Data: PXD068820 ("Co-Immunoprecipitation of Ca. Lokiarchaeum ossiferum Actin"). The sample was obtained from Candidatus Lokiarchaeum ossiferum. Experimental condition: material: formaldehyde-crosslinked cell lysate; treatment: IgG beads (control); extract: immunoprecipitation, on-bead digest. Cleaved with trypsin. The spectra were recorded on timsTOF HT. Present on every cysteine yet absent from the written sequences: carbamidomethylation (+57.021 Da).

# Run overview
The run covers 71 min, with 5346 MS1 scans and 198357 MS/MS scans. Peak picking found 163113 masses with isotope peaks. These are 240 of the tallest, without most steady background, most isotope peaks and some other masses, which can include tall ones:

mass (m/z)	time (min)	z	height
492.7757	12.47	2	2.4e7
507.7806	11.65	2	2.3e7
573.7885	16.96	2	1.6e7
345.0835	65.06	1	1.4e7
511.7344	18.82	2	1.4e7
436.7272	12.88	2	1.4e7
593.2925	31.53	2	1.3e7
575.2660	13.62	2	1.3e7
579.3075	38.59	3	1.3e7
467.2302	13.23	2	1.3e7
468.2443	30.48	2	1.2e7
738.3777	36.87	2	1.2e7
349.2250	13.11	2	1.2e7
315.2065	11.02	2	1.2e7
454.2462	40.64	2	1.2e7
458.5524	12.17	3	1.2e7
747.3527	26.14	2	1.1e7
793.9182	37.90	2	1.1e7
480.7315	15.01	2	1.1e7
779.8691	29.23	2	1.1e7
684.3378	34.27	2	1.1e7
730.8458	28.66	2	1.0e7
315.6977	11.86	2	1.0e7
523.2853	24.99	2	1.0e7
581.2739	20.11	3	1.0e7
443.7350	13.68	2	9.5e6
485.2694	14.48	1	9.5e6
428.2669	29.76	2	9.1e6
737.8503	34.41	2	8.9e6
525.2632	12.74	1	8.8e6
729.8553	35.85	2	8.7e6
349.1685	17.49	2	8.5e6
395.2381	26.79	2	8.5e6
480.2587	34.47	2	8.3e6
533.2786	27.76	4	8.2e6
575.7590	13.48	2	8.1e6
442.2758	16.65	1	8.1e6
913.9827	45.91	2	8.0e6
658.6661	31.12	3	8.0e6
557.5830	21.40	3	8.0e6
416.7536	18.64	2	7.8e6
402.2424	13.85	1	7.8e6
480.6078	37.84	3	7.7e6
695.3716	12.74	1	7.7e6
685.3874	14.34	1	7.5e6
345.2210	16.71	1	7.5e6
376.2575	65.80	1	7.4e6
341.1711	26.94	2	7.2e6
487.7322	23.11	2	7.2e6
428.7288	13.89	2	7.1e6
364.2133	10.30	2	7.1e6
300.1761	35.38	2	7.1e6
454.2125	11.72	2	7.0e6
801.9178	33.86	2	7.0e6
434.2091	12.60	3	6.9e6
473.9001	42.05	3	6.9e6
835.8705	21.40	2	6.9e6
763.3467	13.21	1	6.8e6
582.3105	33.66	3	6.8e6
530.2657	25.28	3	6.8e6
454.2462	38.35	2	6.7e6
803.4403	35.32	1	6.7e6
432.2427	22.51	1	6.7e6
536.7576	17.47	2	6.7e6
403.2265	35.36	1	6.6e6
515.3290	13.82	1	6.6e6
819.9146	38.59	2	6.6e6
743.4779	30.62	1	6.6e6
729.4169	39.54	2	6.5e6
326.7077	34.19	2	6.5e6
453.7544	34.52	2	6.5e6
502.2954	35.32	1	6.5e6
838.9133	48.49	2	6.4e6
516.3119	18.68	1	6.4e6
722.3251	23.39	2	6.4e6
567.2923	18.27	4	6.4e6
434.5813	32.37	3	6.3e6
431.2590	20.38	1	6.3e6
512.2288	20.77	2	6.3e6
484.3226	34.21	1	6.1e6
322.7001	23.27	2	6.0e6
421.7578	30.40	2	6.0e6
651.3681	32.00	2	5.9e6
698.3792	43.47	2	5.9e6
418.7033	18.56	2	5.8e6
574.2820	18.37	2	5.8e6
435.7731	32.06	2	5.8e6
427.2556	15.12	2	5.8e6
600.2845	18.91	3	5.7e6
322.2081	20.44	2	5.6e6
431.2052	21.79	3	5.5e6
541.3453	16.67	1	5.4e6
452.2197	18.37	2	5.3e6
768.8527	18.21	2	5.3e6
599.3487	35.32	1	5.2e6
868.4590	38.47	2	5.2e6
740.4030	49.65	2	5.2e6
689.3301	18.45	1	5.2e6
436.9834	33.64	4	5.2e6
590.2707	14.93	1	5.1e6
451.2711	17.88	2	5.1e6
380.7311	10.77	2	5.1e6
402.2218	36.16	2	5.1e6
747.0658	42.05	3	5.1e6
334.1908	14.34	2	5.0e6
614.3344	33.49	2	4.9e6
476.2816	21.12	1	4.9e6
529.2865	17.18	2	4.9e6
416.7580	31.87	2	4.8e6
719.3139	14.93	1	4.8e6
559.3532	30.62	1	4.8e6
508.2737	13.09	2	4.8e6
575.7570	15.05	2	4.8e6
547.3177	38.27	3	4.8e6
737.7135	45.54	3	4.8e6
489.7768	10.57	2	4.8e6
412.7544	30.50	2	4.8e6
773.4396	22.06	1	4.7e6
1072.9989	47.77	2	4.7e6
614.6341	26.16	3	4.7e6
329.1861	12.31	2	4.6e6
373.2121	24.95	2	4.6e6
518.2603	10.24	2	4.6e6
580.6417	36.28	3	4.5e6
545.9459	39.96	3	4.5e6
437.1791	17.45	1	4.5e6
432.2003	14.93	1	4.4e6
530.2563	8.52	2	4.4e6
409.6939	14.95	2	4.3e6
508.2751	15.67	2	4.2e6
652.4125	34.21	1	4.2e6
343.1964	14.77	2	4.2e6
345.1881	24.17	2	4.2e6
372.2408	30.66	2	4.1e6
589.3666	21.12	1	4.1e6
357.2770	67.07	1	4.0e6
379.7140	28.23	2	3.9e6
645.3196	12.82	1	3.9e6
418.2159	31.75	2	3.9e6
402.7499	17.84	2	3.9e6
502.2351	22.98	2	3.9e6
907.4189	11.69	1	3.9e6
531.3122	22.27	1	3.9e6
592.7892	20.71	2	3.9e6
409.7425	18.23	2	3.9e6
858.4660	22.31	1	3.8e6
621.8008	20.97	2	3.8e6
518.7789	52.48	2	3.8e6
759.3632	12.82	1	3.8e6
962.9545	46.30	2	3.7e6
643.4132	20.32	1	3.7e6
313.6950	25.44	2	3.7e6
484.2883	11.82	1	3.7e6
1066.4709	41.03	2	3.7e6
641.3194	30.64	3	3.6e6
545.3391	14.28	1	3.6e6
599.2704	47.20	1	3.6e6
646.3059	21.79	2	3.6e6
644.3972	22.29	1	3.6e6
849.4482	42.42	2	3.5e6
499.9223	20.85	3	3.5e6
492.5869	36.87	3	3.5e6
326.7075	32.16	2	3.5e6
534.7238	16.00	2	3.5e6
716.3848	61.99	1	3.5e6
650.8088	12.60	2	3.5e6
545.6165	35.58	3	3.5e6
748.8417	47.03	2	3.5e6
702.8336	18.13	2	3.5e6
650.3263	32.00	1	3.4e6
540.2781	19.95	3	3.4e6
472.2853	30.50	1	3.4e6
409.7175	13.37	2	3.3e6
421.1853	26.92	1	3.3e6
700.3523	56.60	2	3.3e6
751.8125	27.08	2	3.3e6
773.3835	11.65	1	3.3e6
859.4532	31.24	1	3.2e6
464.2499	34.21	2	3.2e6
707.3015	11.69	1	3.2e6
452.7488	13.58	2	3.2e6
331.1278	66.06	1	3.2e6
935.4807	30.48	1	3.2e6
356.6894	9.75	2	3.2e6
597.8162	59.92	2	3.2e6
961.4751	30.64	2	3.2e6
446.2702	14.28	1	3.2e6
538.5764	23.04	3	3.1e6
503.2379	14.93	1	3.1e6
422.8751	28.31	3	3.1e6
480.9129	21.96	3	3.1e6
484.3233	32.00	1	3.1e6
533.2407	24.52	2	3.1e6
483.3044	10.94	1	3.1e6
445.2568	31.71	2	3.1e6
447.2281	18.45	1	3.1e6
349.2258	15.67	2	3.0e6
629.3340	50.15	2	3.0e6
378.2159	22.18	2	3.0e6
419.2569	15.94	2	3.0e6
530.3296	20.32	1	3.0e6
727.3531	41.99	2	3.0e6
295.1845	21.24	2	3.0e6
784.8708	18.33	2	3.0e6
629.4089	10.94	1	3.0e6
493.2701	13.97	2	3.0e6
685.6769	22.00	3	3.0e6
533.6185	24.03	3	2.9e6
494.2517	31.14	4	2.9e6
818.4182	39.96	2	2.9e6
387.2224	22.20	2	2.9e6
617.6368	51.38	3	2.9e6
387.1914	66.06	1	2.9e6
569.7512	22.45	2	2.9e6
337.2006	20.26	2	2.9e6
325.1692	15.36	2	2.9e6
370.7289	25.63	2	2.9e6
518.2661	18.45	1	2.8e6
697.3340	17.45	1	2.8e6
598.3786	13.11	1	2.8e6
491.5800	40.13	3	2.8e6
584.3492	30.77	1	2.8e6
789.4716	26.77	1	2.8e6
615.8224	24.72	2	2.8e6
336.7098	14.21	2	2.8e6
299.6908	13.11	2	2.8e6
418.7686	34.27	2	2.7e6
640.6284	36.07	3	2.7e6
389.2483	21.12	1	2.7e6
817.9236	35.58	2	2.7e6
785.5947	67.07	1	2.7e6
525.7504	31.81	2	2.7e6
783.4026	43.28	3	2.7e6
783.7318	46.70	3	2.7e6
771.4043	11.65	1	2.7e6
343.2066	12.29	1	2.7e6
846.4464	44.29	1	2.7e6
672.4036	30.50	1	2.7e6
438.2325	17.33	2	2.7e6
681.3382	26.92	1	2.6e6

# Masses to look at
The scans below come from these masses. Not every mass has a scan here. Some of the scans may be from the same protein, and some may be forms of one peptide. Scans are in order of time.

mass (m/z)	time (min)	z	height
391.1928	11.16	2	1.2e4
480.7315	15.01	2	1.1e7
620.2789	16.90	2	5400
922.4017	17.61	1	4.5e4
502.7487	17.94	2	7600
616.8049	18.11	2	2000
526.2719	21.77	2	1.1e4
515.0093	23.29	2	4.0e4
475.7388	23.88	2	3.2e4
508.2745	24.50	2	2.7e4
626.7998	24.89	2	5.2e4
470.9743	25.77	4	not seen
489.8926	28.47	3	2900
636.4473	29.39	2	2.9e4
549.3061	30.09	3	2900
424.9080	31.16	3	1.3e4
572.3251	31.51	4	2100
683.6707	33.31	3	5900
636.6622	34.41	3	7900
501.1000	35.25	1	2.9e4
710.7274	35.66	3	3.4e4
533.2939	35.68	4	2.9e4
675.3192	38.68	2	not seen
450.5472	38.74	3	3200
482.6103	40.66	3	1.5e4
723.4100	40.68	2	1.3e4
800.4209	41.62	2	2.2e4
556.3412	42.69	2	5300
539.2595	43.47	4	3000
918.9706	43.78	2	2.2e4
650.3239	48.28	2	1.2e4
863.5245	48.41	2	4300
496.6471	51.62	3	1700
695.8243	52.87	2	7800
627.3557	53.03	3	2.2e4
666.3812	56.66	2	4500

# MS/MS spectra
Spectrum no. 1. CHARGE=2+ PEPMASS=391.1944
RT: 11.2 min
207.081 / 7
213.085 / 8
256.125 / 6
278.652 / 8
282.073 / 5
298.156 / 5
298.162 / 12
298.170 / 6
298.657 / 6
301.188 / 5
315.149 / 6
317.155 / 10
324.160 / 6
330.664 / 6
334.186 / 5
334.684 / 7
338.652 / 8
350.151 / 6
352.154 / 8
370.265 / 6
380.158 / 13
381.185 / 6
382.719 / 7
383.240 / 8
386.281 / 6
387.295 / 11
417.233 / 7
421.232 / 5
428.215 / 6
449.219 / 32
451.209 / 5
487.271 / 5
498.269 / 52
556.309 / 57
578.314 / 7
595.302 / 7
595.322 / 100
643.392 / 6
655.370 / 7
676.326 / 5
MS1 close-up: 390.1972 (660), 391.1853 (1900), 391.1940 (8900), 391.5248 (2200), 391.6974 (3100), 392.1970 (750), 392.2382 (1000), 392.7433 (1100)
Proposed peptides:
- DAPDVHK (confidence 90%)
Identified fragments: 256.125 -> a3+, 298.162 -> y5++, 383.240 -> y3+, 498.269 -> y4+, 595.322 -> y5+

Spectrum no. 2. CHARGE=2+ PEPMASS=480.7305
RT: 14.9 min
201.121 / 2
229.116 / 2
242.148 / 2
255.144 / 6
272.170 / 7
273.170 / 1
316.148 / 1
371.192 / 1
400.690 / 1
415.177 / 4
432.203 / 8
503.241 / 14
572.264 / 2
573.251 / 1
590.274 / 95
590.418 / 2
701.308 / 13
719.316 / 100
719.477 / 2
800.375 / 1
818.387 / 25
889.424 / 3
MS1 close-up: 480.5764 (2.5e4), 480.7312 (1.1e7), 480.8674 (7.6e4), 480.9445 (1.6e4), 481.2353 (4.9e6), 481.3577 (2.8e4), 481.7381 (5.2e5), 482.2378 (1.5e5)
Proposed peptides: no reliable match

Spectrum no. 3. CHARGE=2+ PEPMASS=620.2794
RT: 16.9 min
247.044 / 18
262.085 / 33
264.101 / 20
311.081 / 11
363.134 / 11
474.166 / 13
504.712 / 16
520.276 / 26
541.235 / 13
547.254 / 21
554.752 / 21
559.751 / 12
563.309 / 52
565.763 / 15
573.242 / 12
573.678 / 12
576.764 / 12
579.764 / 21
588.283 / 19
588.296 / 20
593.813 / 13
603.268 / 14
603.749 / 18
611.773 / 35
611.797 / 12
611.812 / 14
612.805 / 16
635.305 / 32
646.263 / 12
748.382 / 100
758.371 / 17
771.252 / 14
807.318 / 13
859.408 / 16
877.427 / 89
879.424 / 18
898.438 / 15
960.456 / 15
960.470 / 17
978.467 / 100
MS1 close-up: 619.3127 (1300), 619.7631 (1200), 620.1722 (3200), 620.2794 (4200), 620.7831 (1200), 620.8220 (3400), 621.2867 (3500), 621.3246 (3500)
Proposed peptides:
- NM[+15.9949]TELDSANTK (confidence 99%)
Identified fragments: 262.085 -> b2+, 363.134 -> b3+, 474.166 -> b4-H2O+, 520.276 -> y5+, 554.752 -> y10-NH3++, 588.283 -> precursor-CH4SO++, 611.773 -> precursor-NH3++, 635.305 -> y6+, 748.382 -> y7+, 807.318 -> b7+, 859.408 -> y8-H2O+, 877.427 -> y8+, 960.470 -> y9-H2O+, 978.467 -> y9+

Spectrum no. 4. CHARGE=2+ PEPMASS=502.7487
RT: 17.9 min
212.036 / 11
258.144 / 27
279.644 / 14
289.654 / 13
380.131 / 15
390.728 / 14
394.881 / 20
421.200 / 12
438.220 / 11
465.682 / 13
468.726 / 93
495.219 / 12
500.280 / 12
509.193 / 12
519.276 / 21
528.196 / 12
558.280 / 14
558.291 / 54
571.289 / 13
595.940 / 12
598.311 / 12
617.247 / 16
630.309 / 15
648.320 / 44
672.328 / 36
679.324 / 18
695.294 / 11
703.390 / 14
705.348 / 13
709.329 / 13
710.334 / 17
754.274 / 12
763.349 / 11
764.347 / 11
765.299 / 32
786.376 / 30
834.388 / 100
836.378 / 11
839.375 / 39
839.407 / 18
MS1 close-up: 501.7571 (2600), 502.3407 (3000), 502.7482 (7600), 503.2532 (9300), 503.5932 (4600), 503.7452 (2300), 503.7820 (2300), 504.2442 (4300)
Proposed peptides:
- AFNNPEANK (confidence 90%)
Identified fragments: 279.644 -> y5++, 558.291 -> y5+, 672.328 -> y6+, 786.376 -> y7+

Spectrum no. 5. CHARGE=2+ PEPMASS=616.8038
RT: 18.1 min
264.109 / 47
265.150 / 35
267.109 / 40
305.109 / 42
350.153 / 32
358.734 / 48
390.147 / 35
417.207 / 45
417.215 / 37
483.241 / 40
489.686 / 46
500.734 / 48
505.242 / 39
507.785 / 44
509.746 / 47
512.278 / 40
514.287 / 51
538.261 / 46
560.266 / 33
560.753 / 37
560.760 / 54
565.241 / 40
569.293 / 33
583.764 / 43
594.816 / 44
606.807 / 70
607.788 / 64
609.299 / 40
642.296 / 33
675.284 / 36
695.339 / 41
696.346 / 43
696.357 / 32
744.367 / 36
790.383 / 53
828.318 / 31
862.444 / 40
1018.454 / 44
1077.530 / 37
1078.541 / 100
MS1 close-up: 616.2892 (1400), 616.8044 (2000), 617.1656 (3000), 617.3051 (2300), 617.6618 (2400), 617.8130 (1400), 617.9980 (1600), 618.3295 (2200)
Proposed peptides:
- LTADHGPAVSGAH (confidence 65%)
Identified fragments: 500.734 -> y11-H2O++, 509.746 -> y11++, 538.261 -> b5+, 560.266 -> y12++, 607.788 -> precursor-H2O++, 695.339 -> y8+, 862.444 -> b9+, 1018.454 -> y11+, 1077.530 -> b12+

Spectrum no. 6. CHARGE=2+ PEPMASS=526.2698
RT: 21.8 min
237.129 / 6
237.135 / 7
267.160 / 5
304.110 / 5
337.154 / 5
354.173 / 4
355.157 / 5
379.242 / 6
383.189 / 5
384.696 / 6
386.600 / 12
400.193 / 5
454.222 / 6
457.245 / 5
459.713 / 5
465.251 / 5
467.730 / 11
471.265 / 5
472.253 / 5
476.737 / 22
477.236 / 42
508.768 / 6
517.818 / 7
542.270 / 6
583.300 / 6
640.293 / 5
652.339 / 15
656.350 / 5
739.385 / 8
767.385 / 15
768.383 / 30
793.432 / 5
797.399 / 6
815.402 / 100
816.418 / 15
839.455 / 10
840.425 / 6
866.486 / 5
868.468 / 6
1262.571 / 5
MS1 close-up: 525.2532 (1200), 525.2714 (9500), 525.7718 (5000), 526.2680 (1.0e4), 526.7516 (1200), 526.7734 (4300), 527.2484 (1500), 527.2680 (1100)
Proposed peptides:
- VHYTYNVR (confidence 90%)
Identified fragments: 237.135 -> b2+, 400.193 -> b3+, 467.730 -> y7-H2O++, 476.737 -> y7++, 652.339 -> y5+, 797.399 -> y6-H2O+, 815.402 -> y6+

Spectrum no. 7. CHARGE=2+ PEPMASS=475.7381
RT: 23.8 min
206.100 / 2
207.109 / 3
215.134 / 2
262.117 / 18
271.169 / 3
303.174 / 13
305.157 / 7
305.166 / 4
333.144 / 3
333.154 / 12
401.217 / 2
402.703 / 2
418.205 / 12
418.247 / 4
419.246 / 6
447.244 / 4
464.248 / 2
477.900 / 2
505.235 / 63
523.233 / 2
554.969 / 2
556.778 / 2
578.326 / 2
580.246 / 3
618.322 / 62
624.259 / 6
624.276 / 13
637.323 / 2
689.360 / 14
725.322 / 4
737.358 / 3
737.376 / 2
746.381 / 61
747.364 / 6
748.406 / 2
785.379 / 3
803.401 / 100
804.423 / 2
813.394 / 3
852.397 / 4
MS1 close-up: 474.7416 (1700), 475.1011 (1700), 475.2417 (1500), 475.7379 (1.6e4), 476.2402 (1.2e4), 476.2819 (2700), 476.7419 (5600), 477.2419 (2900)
Proposed peptides:
- FGGAISDGAR (confidence 99%)
Identified fragments: 262.117 -> b3+, 303.174 -> y3+, 333.154 -> b4+, 418.205 -> y4+, 505.235 -> y5+, 618.322 -> y6+, 689.360 -> y7+, 746.381 -> y8+, 785.379 -> y9-H2O+, 803.401 -> y9+

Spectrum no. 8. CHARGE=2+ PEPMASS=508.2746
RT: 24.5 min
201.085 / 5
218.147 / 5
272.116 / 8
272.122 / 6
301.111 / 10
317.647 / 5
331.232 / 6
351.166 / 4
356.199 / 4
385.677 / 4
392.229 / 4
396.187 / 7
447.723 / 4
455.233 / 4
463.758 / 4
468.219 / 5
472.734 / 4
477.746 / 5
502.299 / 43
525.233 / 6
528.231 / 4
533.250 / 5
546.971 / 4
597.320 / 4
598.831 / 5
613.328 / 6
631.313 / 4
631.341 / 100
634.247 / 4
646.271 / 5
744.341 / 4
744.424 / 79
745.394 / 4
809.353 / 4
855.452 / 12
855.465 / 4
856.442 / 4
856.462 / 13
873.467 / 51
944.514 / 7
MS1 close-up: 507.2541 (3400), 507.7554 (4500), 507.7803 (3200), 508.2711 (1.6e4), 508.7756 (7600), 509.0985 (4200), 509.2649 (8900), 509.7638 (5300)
Proposed peptides:
- AAEIEGNLAK (confidence 99%)
Identified fragments: 201.085 -> internal AE, 218.147 -> y2+, 272.122 -> b3+, 331.232 -> y3+, 463.758 -> y9-H2O++, 502.299 -> y5+, 613.328 -> y6-H2O+, 631.341 -> y6+, 744.424 -> y7+, 855.452 -> y8-H2O+, 856.442 -> y8-NH3+, 856.462 -> y8-H2O+ 13C, 873.467 -> y8+, 944.514 -> y9+

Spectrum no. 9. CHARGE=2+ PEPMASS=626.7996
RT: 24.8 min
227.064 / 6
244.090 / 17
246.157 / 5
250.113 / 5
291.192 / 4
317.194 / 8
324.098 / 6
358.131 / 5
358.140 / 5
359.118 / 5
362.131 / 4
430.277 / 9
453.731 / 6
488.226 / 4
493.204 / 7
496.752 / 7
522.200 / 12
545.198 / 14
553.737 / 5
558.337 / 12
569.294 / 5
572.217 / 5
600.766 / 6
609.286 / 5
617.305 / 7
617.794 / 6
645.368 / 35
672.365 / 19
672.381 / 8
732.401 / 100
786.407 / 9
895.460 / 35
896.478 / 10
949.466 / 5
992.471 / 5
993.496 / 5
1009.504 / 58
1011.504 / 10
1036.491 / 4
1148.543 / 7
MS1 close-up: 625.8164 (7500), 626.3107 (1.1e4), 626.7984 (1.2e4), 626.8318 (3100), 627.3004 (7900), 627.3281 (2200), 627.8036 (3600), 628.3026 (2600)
Proposed peptides:
- DQNYSSQLAAR (confidence 99%)
Identified fragments: 227.064 -> b2-NH3+, 244.090 -> b2+, 246.157 -> y2+, 317.194 -> y3+, 358.131 -> b3+, 430.277 -> y4+, 493.204 -> internal QNYS, 496.752 -> y9-NH3++, 558.337 -> y5+, 569.294 -> y10++, 617.794 -> precursor-H2O++, 645.368 -> y6+, 732.401 -> y7+, 895.460 -> y8+, 992.471 -> y9-NH3+, 1009.504 -> y9+

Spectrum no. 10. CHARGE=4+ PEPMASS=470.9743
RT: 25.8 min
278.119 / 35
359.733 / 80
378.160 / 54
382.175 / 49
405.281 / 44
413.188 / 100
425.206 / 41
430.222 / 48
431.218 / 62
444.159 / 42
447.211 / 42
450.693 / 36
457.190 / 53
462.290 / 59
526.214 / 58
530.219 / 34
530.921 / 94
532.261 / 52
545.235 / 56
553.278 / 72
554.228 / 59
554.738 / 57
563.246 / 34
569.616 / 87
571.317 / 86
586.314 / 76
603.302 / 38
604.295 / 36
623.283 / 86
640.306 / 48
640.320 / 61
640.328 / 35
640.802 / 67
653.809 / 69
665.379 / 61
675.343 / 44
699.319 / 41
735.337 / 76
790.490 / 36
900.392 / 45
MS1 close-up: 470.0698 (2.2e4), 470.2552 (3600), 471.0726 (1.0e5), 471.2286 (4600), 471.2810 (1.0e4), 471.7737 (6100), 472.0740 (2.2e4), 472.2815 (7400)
Proposed peptides:
- HQFQVVENAEHHYDK (confidence 90%)
Identified fragments: 413.188 -> b3+, 425.206 -> y3+, 545.235 -> y4-NH3+, 623.283 -> b5-NH3+, 640.320 -> b5+, 699.319 -> y5+

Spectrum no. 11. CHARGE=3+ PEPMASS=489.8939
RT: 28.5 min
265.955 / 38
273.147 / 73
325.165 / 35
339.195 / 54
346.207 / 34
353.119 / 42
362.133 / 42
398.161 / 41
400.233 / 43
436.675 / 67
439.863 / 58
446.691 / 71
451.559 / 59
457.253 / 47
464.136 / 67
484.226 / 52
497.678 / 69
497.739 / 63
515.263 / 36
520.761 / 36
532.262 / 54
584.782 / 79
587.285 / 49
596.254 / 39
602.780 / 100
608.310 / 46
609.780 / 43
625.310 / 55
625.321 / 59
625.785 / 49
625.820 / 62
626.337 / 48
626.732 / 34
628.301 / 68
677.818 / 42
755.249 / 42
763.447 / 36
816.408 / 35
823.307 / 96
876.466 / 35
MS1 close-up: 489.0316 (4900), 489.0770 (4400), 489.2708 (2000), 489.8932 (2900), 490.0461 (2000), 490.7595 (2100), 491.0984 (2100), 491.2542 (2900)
Proposed peptides: no reliable match

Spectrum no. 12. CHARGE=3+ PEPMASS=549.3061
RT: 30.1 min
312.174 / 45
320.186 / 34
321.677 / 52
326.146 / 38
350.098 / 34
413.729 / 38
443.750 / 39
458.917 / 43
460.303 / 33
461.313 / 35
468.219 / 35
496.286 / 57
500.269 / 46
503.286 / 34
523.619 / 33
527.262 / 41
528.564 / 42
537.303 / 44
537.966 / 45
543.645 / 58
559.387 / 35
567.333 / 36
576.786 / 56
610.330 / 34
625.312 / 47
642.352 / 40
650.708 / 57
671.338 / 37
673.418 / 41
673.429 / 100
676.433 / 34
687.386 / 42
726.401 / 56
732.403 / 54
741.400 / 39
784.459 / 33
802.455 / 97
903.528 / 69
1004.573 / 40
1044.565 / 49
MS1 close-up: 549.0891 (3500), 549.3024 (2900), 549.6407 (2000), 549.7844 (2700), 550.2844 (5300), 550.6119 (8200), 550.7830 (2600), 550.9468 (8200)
Proposed peptides:
- KIGNTAGTTENVILSK (confidence 80%)
Identified fragments: 321.677 -> b7++, 413.729 -> b9-H2O++, 443.750 -> y8-NH3++, 496.286 -> b5-H2O+, 543.645 -> precursor-NH3+++, 559.387 -> y5+, 567.333 -> b6-H2O+, 642.352 -> b7+, 673.429 -> y6+, 741.400 -> b15-H2O++, 784.459 -> y7-H2O+, 802.455 -> y7+, 903.528 -> y8+, 1004.573 -> y9+, 1044.565 -> y10-NH3+

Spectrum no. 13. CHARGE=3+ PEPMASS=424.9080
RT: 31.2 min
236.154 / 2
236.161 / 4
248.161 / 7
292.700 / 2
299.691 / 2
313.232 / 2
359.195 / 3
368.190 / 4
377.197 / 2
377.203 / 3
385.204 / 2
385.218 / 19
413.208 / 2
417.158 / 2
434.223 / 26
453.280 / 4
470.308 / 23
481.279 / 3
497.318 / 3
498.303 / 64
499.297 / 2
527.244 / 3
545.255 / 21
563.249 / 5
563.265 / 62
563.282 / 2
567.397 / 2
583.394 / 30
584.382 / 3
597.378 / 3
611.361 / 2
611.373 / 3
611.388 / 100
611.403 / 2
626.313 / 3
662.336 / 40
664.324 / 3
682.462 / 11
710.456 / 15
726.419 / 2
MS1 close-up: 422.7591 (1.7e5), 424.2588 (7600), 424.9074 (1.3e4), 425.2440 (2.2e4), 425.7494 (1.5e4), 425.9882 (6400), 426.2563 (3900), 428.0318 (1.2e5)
Proposed peptides:
- IRDLLVEGETK (confidence 99%)
Identified fragments: 248.161 -> y2+, 359.195 -> y3-H2O+, 368.190 -> b3-NH3+, 377.203 -> y3+, 385.218 -> b3+, 434.223 -> y4+, 470.308 -> a4+, 481.279 -> b4-NH3+, 498.303 -> b4+, 545.255 -> y5-H2O+, 563.265 -> y5+, 583.394 -> a5+, 611.388 -> b5+, 662.336 -> y6+, 682.462 -> a6+, 710.456 -> b6+

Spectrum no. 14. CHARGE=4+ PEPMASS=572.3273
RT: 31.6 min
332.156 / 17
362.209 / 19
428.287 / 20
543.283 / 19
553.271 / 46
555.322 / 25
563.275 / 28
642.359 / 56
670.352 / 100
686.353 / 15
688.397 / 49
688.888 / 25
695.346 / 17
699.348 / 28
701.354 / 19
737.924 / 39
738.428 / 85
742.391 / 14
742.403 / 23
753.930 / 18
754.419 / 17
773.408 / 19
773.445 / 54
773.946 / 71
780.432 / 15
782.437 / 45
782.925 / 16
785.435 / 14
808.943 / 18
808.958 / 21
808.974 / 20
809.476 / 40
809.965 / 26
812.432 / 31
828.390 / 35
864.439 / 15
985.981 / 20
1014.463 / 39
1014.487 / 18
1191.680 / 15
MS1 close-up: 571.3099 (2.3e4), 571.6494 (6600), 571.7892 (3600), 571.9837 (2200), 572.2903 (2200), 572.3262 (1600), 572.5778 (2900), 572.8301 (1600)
Proposed peptides:
- RETPSVAAVIRPTQGPAVATHK (confidence 90%)
Identified fragments: 362.209 -> y7++, 553.271 -> b5-H2O+, 555.322 -> y5+, 642.359 -> a6+, 670.352 -> b6+, 688.397 -> y13++, 737.924 -> y14++, 753.930 -> b14++, 773.445 -> y15++, 773.946 -> y15++ 13C, 780.432 -> y8+, 782.437 -> b15++, 808.958 -> y16++, 812.432 -> b8+

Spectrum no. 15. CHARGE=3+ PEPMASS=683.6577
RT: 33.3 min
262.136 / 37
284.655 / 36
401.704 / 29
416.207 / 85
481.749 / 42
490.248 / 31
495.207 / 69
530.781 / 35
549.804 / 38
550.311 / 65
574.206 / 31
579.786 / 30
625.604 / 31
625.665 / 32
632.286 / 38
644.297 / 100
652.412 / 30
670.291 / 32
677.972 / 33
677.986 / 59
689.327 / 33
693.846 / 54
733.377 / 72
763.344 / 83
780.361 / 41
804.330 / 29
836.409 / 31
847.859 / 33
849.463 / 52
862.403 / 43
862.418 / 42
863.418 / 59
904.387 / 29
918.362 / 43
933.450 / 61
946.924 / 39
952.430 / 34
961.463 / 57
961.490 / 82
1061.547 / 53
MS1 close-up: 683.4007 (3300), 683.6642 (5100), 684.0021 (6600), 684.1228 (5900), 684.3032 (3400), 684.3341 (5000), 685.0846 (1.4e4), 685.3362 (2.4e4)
Proposed peptides:
- RVCPMCNAVDIKDVEDK (confidence 99%)
Identified fragments: 262.136 -> y2+, 416.207 -> b3+, 490.248 -> y4+, 495.207 -> b8++, 530.781 -> y9++, 574.206 -> internal PMCNA, 644.297 -> b5+, 677.986 -> precursor-NH3+++, 733.377 -> y6+, 780.361 -> b13++, 804.330 -> b6+, 918.362 -> b7+, 946.924 -> y16++, 961.490 -> y8+

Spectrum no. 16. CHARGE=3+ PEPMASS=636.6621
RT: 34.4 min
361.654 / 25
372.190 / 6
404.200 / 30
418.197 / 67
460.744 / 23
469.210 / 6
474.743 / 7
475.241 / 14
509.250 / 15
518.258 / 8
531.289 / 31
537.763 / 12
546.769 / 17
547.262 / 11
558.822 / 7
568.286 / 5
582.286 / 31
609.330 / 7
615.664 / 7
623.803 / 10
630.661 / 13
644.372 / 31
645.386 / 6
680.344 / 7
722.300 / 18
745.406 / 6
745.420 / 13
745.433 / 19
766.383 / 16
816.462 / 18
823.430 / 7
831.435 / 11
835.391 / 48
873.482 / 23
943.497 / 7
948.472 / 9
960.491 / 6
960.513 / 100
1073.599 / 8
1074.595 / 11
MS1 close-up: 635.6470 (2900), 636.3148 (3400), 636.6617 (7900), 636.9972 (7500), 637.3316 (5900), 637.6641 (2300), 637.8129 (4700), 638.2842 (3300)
Proposed peptides: none found

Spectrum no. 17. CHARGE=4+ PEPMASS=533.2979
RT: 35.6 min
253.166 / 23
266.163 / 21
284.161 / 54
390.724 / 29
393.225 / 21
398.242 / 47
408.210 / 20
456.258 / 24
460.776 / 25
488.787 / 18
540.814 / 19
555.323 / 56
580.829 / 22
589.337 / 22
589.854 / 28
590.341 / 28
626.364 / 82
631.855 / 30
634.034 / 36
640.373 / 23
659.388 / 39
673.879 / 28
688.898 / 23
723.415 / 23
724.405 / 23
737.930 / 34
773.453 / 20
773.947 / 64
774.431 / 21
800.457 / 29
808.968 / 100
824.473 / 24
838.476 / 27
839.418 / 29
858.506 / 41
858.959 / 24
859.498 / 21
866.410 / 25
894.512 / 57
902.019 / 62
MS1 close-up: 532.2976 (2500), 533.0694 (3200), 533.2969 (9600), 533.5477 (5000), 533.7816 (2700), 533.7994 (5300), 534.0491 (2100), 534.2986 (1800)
Against scan 14, this peptide measures about 156.12 Da lighter. Shared peaks include that scan's y5+, y14++, y15++ and y16++.
Proposed peptides:
- ETPSVAAVIRPTQGPAVATHK (confidence 99%)
Identified fragments: 266.163 -> y2-H2O+, 284.161 -> internal PSV, 390.724 -> y8++, 456.258 -> y4+, 555.323 -> y5+, 626.364 -> y6+, 631.855 -> y12++, 634.034 -> y19+++, 723.415 -> y7+, 737.930 -> y14++, 773.453 -> y15++, 800.457 -> y16-NH3++, 808.968 -> y16++, 858.506 -> y17++, 902.019 -> y18++

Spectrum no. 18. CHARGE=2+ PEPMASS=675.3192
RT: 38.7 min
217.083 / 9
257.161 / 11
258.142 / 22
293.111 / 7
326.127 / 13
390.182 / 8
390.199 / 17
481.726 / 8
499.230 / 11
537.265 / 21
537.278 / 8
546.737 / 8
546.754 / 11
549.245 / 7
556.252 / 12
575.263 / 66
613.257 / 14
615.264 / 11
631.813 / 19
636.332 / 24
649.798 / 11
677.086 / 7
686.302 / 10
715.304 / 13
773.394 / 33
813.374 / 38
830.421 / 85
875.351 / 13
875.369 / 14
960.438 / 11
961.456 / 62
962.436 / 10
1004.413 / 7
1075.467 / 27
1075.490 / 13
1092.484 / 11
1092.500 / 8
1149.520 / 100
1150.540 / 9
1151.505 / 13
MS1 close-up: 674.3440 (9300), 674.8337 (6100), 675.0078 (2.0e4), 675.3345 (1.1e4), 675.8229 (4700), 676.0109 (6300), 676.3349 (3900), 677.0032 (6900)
Proposed peptides:
- SIGMMGHVFDQK (confidence 99%)
Identified fragments: 257.161 -> y2-H2O+, 258.142 -> b3+, 326.127 -> internal MGH, 390.199 -> y3+, 499.230 -> internal HVFD, 537.265 -> y4+, 546.754 -> y9++, 575.263 -> y10++, 631.813 -> y11++, 636.332 -> y5+, 773.394 -> y6+, 813.374 -> b8+, 830.421 -> y7+, 960.438 -> b9+, 961.456 -> y8+, 1075.467 -> b10+, 1092.500 -> y9+, 1149.520 -> y10+

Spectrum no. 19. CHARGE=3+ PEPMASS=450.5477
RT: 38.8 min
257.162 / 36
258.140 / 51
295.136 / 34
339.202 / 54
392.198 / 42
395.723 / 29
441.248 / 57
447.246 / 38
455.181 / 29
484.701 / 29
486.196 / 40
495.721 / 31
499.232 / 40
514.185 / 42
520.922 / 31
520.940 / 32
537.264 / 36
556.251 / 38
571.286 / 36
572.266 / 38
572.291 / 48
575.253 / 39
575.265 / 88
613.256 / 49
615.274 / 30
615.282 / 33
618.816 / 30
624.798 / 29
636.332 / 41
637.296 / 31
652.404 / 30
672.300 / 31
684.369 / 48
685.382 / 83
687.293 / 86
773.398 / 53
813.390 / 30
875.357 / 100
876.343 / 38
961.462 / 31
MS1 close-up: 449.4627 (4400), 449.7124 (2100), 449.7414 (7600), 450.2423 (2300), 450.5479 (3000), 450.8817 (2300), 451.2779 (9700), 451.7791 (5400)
The same neutral mass as scan 18, at another charge and at about the same time. Recurring here: that scan's b3+, b8+, y4+, y5+, y6+, y8+ and y10++.
Proposed peptides:
- SIGMMGHVFDQK (confidence 99%)
Identified fragments: 257.162 -> y2-H2O+, 258.140 -> b3+, 537.264 -> y4+, 575.265 -> y10++, 636.332 -> y5+, 773.398 -> y6+, 813.390 -> b8+, 961.462 -> y8+

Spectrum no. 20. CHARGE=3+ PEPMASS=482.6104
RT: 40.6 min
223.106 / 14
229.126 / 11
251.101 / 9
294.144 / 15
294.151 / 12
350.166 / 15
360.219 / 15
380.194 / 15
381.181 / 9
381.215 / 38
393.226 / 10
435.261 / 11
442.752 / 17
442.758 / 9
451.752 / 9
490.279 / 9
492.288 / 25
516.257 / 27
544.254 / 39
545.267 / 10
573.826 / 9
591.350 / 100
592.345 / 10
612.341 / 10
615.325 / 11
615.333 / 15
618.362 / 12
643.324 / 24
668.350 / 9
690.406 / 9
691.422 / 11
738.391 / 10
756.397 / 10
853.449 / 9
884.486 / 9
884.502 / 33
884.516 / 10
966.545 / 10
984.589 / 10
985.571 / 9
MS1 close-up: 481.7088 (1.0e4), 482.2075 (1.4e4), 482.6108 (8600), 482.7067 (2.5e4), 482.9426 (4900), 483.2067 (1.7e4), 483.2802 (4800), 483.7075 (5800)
Proposed peptides:
- VLSYVGHVPLYAK (confidence 99%)
Identified fragments: 223.106 -> internal SY-CO, 251.101 -> internal SY, 381.215 -> y3+, 393.226 -> internal VGHV, 442.752 -> y8++, 492.288 -> y9++, 573.826 -> y10++, 591.350 -> y5+, 690.406 -> y6+, 738.391 -> b7-H2O+, 756.397 -> b7+, 884.502 -> y8+, 966.545 -> y9-NH3+

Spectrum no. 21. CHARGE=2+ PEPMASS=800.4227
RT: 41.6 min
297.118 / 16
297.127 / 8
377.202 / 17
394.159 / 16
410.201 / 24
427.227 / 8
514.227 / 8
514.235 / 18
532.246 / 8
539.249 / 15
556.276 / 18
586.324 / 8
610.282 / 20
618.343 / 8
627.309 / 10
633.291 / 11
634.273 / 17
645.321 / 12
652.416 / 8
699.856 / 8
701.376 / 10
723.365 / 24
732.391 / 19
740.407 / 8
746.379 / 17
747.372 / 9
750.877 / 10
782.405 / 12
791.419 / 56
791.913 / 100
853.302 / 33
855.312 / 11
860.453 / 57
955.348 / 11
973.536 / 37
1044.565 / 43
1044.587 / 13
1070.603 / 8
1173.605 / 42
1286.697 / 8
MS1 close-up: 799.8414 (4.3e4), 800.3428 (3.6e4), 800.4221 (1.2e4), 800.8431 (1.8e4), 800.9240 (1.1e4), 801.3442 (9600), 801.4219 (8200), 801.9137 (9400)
Proposed peptides:
- QANLEALQNQLTEK (confidence 99%)
Identified fragments: 297.118 -> b3-NH3+, 377.202 -> y3+, 410.201 -> b4-NH3+, 427.227 -> b4+, 539.249 -> b5-NH3+, 556.276 -> b5+, 610.282 -> b6-NH3+, 618.343 -> y5+, 627.309 -> b6+, 723.365 -> b7-NH3+, 732.391 -> y6+, 740.407 -> b7+, 791.419 -> precursor-H2O++, 791.913 -> precursor-NH3++, 860.453 -> y7+, 973.536 -> y8+, 1044.565 -> y9+, 1173.605 -> y10+, 1286.697 -> y11+

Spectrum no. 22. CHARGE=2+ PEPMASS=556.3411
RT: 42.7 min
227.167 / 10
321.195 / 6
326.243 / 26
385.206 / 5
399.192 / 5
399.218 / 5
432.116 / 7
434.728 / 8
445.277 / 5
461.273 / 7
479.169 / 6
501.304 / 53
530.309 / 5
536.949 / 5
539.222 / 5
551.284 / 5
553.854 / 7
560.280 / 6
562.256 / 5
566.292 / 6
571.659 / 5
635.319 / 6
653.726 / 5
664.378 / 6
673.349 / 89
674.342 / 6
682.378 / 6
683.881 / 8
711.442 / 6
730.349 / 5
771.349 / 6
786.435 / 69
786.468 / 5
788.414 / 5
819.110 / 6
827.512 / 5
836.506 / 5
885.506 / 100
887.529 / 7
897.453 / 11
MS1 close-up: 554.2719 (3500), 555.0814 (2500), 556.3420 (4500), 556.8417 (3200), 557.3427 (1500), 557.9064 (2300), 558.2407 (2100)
Proposed peptides:
- IIVIGDPSIGK (confidence 90%)
Identified fragments: 326.243 -> b3+, 385.206 -> y8-NH3++, 501.304 -> y5+, 673.349 -> y7+, 786.435 -> y8+, 885.506 -> y9+

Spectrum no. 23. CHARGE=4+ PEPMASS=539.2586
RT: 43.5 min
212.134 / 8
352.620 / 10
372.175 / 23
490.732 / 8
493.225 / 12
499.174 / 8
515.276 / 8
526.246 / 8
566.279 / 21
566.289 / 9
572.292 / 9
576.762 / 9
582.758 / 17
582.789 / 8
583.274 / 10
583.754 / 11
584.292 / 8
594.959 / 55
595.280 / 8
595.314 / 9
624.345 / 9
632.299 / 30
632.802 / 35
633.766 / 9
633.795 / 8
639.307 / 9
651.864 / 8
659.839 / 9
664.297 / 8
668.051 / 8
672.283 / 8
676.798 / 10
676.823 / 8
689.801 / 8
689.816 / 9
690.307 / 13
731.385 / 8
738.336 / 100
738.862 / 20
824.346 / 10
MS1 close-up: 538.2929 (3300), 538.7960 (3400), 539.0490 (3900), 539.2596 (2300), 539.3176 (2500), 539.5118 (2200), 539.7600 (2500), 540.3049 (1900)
Proposed peptides:
- ELEPPIPDVGEYHMDTRR (confidence 90%)
Identified fragments: 372.175 -> b3+, 566.279 -> b5+, 582.758 -> y9++, 594.959 -> y15+++, 632.299 -> y10++, 632.802 -> y10++ 13C, 689.816 -> y11++, 738.336 -> y12++, 738.862 -> b13++

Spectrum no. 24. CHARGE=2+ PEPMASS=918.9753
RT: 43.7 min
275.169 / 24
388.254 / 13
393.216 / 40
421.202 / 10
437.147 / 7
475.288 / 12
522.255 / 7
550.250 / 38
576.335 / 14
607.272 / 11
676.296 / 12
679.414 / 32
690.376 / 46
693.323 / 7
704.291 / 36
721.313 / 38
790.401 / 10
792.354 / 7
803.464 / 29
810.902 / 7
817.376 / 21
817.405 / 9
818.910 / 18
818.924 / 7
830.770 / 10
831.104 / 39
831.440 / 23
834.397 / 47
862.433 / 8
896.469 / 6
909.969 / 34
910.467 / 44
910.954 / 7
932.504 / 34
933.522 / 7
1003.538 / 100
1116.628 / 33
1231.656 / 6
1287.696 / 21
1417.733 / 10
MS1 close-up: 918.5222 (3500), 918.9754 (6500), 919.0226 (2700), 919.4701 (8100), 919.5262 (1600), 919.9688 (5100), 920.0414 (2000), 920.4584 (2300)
Proposed peptides:
- ISGYEGNIAELNTSIAGK (confidence 99%)
Identified fragments: 275.169 -> y3+, 388.254 -> y4+, 393.216 -> a4+, 421.202 -> b4+, 475.288 -> y5+, 522.255 -> a5+, 550.250 -> b5+, 576.335 -> y6+, 607.272 -> b6+, 690.376 -> y7+, 693.323 -> a7+, 704.291 -> b7-NH3+, 721.313 -> b7+, 790.401 -> y15++, 803.464 -> y8+, 817.376 -> b8-NH3+, 818.910 -> y16++, 834.397 -> b8+, 862.433 -> y17++, 909.969 -> precursor-H2O++, 910.467 -> precursor-NH3++, 932.504 -> y9+, 1003.538 -> y10+, 1116.628 -> y11+, 1287.696 -> y13+

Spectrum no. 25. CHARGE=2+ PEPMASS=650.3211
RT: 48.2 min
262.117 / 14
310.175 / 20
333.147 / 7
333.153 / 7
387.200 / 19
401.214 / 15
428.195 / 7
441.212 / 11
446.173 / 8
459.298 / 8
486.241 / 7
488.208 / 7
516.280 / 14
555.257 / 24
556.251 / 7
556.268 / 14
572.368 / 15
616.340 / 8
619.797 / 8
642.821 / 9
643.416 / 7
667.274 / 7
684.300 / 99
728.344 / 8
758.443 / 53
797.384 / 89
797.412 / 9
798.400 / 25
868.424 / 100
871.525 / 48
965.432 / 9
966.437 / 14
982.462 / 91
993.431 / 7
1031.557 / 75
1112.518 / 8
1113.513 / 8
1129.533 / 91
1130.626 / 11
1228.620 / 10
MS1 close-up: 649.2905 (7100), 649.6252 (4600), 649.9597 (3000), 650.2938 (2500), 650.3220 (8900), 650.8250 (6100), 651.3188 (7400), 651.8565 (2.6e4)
Proposed peptides:
- AVFNALENMYK (confidence 99%)
Identified fragments: 262.117 -> internal FN, 310.175 -> y2+, 333.153 -> internal FNA, 441.212 -> y3+, 555.257 -> y4+, 556.268 -> y9-H2O++, 616.340 -> b6+, 667.274 -> y5-NH3+, 684.300 -> y5+, 797.384 -> y6+, 868.424 -> y7+, 965.432 -> y8-NH3+, 982.462 -> y8+, 1129.533 -> y9+

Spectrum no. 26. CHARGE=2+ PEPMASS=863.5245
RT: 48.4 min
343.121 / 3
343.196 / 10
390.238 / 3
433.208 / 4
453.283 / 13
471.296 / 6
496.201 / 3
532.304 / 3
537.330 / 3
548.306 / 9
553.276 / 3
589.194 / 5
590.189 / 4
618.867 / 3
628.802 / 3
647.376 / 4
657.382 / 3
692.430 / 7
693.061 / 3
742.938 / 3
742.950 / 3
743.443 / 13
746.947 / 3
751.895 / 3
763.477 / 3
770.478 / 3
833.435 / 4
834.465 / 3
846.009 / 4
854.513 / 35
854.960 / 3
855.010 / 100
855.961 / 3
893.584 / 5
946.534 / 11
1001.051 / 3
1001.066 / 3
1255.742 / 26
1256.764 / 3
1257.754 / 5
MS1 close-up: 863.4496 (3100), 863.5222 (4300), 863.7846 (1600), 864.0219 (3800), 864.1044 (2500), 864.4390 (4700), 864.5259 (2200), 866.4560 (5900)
Proposed peptides:
- QITKPLVIWVTGTAAK (confidence 99%)
Identified fragments: 343.196 -> b3+, 390.238 -> y4+, 453.283 -> b4-H2O+, 471.296 -> b4+, 548.306 -> y6+, 647.376 -> y7+, 692.430 -> y13++, 742.950 -> y14++, 763.477 -> b7-NH3+, 854.513 -> precursor-H2O++, 855.010 -> precursor-NH3++, 893.584 -> b8+, 946.534 -> y9+, 1255.742 -> y12+

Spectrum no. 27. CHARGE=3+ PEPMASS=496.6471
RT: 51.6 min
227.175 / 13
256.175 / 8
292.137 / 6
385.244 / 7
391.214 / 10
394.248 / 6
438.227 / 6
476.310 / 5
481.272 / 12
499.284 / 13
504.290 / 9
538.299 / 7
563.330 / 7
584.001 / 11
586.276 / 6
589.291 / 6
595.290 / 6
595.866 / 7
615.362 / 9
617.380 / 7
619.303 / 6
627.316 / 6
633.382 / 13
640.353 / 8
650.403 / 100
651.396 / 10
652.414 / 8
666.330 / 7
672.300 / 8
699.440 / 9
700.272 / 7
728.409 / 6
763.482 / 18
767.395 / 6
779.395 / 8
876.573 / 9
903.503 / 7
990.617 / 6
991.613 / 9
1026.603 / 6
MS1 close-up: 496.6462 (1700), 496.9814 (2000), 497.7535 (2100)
Proposed peptides:
- IIASINLIPHGVLK (confidence 99%)
Identified fragments: 227.175 -> b2+, 385.244 -> b4+, 504.290 -> internal PHGVL, 595.866 -> y11++, 650.403 -> y6+, 763.482 -> y7+, 876.573 -> y8+, 990.617 -> y9+

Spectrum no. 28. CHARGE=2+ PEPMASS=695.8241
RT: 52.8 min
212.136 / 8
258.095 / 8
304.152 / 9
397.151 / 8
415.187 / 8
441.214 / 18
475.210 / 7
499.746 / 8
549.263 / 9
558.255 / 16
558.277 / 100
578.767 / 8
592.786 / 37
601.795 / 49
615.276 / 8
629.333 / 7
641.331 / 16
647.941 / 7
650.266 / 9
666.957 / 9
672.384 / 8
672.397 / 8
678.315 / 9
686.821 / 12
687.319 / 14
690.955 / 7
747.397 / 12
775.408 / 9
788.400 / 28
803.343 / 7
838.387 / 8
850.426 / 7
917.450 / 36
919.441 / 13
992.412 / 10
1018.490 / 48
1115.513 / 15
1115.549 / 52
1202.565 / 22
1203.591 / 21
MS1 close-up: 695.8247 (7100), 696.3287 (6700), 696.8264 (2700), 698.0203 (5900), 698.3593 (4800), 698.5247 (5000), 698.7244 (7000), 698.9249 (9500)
Proposed peptides:
- GMSPTEFISYMK (confidence 99%)
Identified fragments: 258.095 -> b3-H2O+, 441.214 -> y3+, 549.263 -> y9-H2O++, 558.277 -> y9++, 592.786 -> y10-H2O++, 601.795 -> y10++, 641.331 -> y5+, 686.821 -> precursor-H2O++, 687.319 -> precursor-NH3++, 788.400 -> y6+, 917.450 -> y7+, 1018.490 -> y8+, 1115.549 -> y9+, 1202.565 -> y10+

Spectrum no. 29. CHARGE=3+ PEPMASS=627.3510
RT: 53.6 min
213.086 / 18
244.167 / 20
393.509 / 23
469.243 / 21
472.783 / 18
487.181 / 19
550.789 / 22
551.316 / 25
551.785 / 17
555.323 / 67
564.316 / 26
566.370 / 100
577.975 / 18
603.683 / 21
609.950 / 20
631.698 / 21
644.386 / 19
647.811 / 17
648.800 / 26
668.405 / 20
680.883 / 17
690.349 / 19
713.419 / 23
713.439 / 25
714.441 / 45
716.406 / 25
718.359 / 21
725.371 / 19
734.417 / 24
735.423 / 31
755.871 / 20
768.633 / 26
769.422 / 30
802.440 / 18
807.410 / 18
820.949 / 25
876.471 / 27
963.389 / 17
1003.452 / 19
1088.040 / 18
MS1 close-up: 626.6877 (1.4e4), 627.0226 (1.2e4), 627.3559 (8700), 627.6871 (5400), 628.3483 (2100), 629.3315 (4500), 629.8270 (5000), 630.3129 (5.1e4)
Proposed peptides:
- LQTDHLDIYLLHALSK (confidence 90%)
Identified fragments: 472.783 -> y8++, 555.323 -> y5+, 668.405 -> y6+, 690.349 -> b6-H2O+, 769.422 -> y13++

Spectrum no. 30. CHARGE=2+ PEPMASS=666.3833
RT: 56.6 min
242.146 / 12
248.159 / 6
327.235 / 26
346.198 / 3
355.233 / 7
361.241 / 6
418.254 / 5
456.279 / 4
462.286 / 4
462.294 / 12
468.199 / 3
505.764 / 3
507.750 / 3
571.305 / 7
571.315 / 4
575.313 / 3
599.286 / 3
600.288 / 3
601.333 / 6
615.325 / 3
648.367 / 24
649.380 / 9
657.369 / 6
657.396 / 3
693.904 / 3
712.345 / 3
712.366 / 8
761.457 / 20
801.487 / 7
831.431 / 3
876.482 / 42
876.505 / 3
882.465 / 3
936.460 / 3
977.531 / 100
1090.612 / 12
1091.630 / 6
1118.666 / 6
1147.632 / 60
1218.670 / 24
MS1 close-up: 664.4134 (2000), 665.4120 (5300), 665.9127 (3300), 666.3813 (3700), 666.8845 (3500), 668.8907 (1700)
Proposed peptides:
- LAGITDIWTITK (confidence 99%)
Identified fragments: 242.146 -> b3+, 248.159 -> y2+, 327.235 -> a4+, 355.233 -> b4+, 361.241 -> y3+, 456.279 -> b5+, 462.294 -> y4+, 571.305 -> b6+, 601.333 -> y11-NH3++, 648.367 -> y5+, 657.369 -> precursor-H2O++, 761.457 -> y6+, 876.482 -> y7+, 977.531 -> y8+, 1090.612 -> y9+, 1147.632 -> y10+, 1218.670 -> y11+

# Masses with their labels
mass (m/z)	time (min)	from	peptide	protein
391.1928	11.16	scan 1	DAPDVHK	Uncharacterized protein (A0ABY6HQW4)
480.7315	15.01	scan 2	no label	-
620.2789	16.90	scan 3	NM[+15.9949]TELDSANTK	Chromosome partition protein Smc (A0ABY6HYP9)
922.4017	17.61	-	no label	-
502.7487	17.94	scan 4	AFNNPEANK	HEAT repeat domain-containing protein (A0ABY6HX82)
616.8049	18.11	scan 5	LTADHGPAVSGAH (uncertain)	ATP citrate synthase (A0ABY6HJT3), if the peptide is right
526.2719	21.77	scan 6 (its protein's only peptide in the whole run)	VHYTYNVR	SnRNP Sm-like protein (A0ABY6HQ02) (rests on one peptide)
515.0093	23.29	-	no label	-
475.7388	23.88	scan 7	FGGAISDGAR	ATP citrate synthase (A0ABY6HJT3)
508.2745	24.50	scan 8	AAEIEGNLAK	Chromosome partition protein Smc (A0ABY6HYP9)
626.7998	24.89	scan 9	DQNYSSQLAAR	Chromosome partition protein Smc (A0ABY6HYP9)
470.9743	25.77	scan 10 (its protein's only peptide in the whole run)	HQFQVVENAEHHYDK	Serine aminopeptidase S33 domain-containing protein (A0ABY6HTZ8) (rests on one peptide)
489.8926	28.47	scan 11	no label	-
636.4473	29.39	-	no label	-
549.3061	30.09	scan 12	KIGNTAGTTENVILSK (uncertain)	ATP citrate synthase (A0ABY6HJT3), if the peptide is right
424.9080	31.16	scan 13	IRDLLVEGETK	Uncharacterized protein (A0ABY6HR78)
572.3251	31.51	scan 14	RETPSVAAVIRPTQGPAVATHK	ATP citrate synthase (A0ABY6HJT3)
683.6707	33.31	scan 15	RVCPMCNAVDIKDVEDK	Chromosome partition protein Smc (A0ABY6HYP9)
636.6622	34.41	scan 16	no label	-
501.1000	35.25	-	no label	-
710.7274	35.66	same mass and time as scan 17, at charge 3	ETPSVAAVIRPTQGPAVATHK	ATP citrate synthase (A0ABY6HJT3)
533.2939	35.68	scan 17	ETPSVAAVIRPTQGPAVATHK	ATP citrate synthase (A0ABY6HJT3)
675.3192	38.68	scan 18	SIGMMGHVFDQK	ATP citrate synthase (A0ABY6HJT3)
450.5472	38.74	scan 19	SIGMMGHVFDQK	ATP citrate synthase (A0ABY6HJT3)
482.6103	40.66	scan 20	VLSYVGHVPLYAK	Chromosome partition protein Smc (A0ABY6HYP9)
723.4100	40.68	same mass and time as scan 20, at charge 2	VLSYVGHVPLYAK	Chromosome partition protein Smc (A0ABY6HYP9)
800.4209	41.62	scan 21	QANLEALQNQLTEK	Chromosome partition protein Smc (A0ABY6HYP9)
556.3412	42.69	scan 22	IIVIGDPSIGK	GTP-binding protein (A0ABY6HML5)
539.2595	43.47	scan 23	ELEPPIPDVGEYHMDTRR	Chromosome partition protein Smc (A0ABY6HYP9)
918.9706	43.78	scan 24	ISGYEGNIAELNTSIAGK	Chromosome partition protein Smc (A0ABY6HYP9)
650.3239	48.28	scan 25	AVFNALENMYK	rps5
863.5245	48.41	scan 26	QITKPLVIWVTGTAAK	ATP citrate synthase (A0ABY6HJT3)
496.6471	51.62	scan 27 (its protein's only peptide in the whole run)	IIASINLIPHGVLK	Peptidase M20 dimerisation domain-containing protein (A0ABY6HMS2) (rests on one peptide)
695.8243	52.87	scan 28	GMSPTEFISYMK	ATP citrate synthase (A0ABY6HJT3)
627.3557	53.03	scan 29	LQTDHLDIYLLHALSK	Aldo/keto reductase (A0ABY6HWL0)
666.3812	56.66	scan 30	LAGITDIWTITK	rps5

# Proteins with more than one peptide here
- Scans 3, 8, 9, 15, 20, 21, 23 and 24: 8 peptides of Chromosome partition protein Smc (NEF87_004941, A0ABY6HYP9). These scans cover residues 47-75, 153-162, 294-304, 319-332, 345-378 and 381-393 of its 404 residues.
- Scans 7, 14, 17, 18, 19, 26 and 28: 6 peptides of ATP citrate synthase (NEF87_000072, A0ABY6HJT3). These scans cover residues 35-56, 251-266, 451-460, 469-480 and 582-593 of its 610 residues. Scans 5 and 12 may belong here too.
- Scans 25 and 30: 2 peptides of Small ribosomal subunit protein uS5 (rps5, A0ABY6HUR8). These scans cover residues 207-218 and 230-240 of its 249 residues.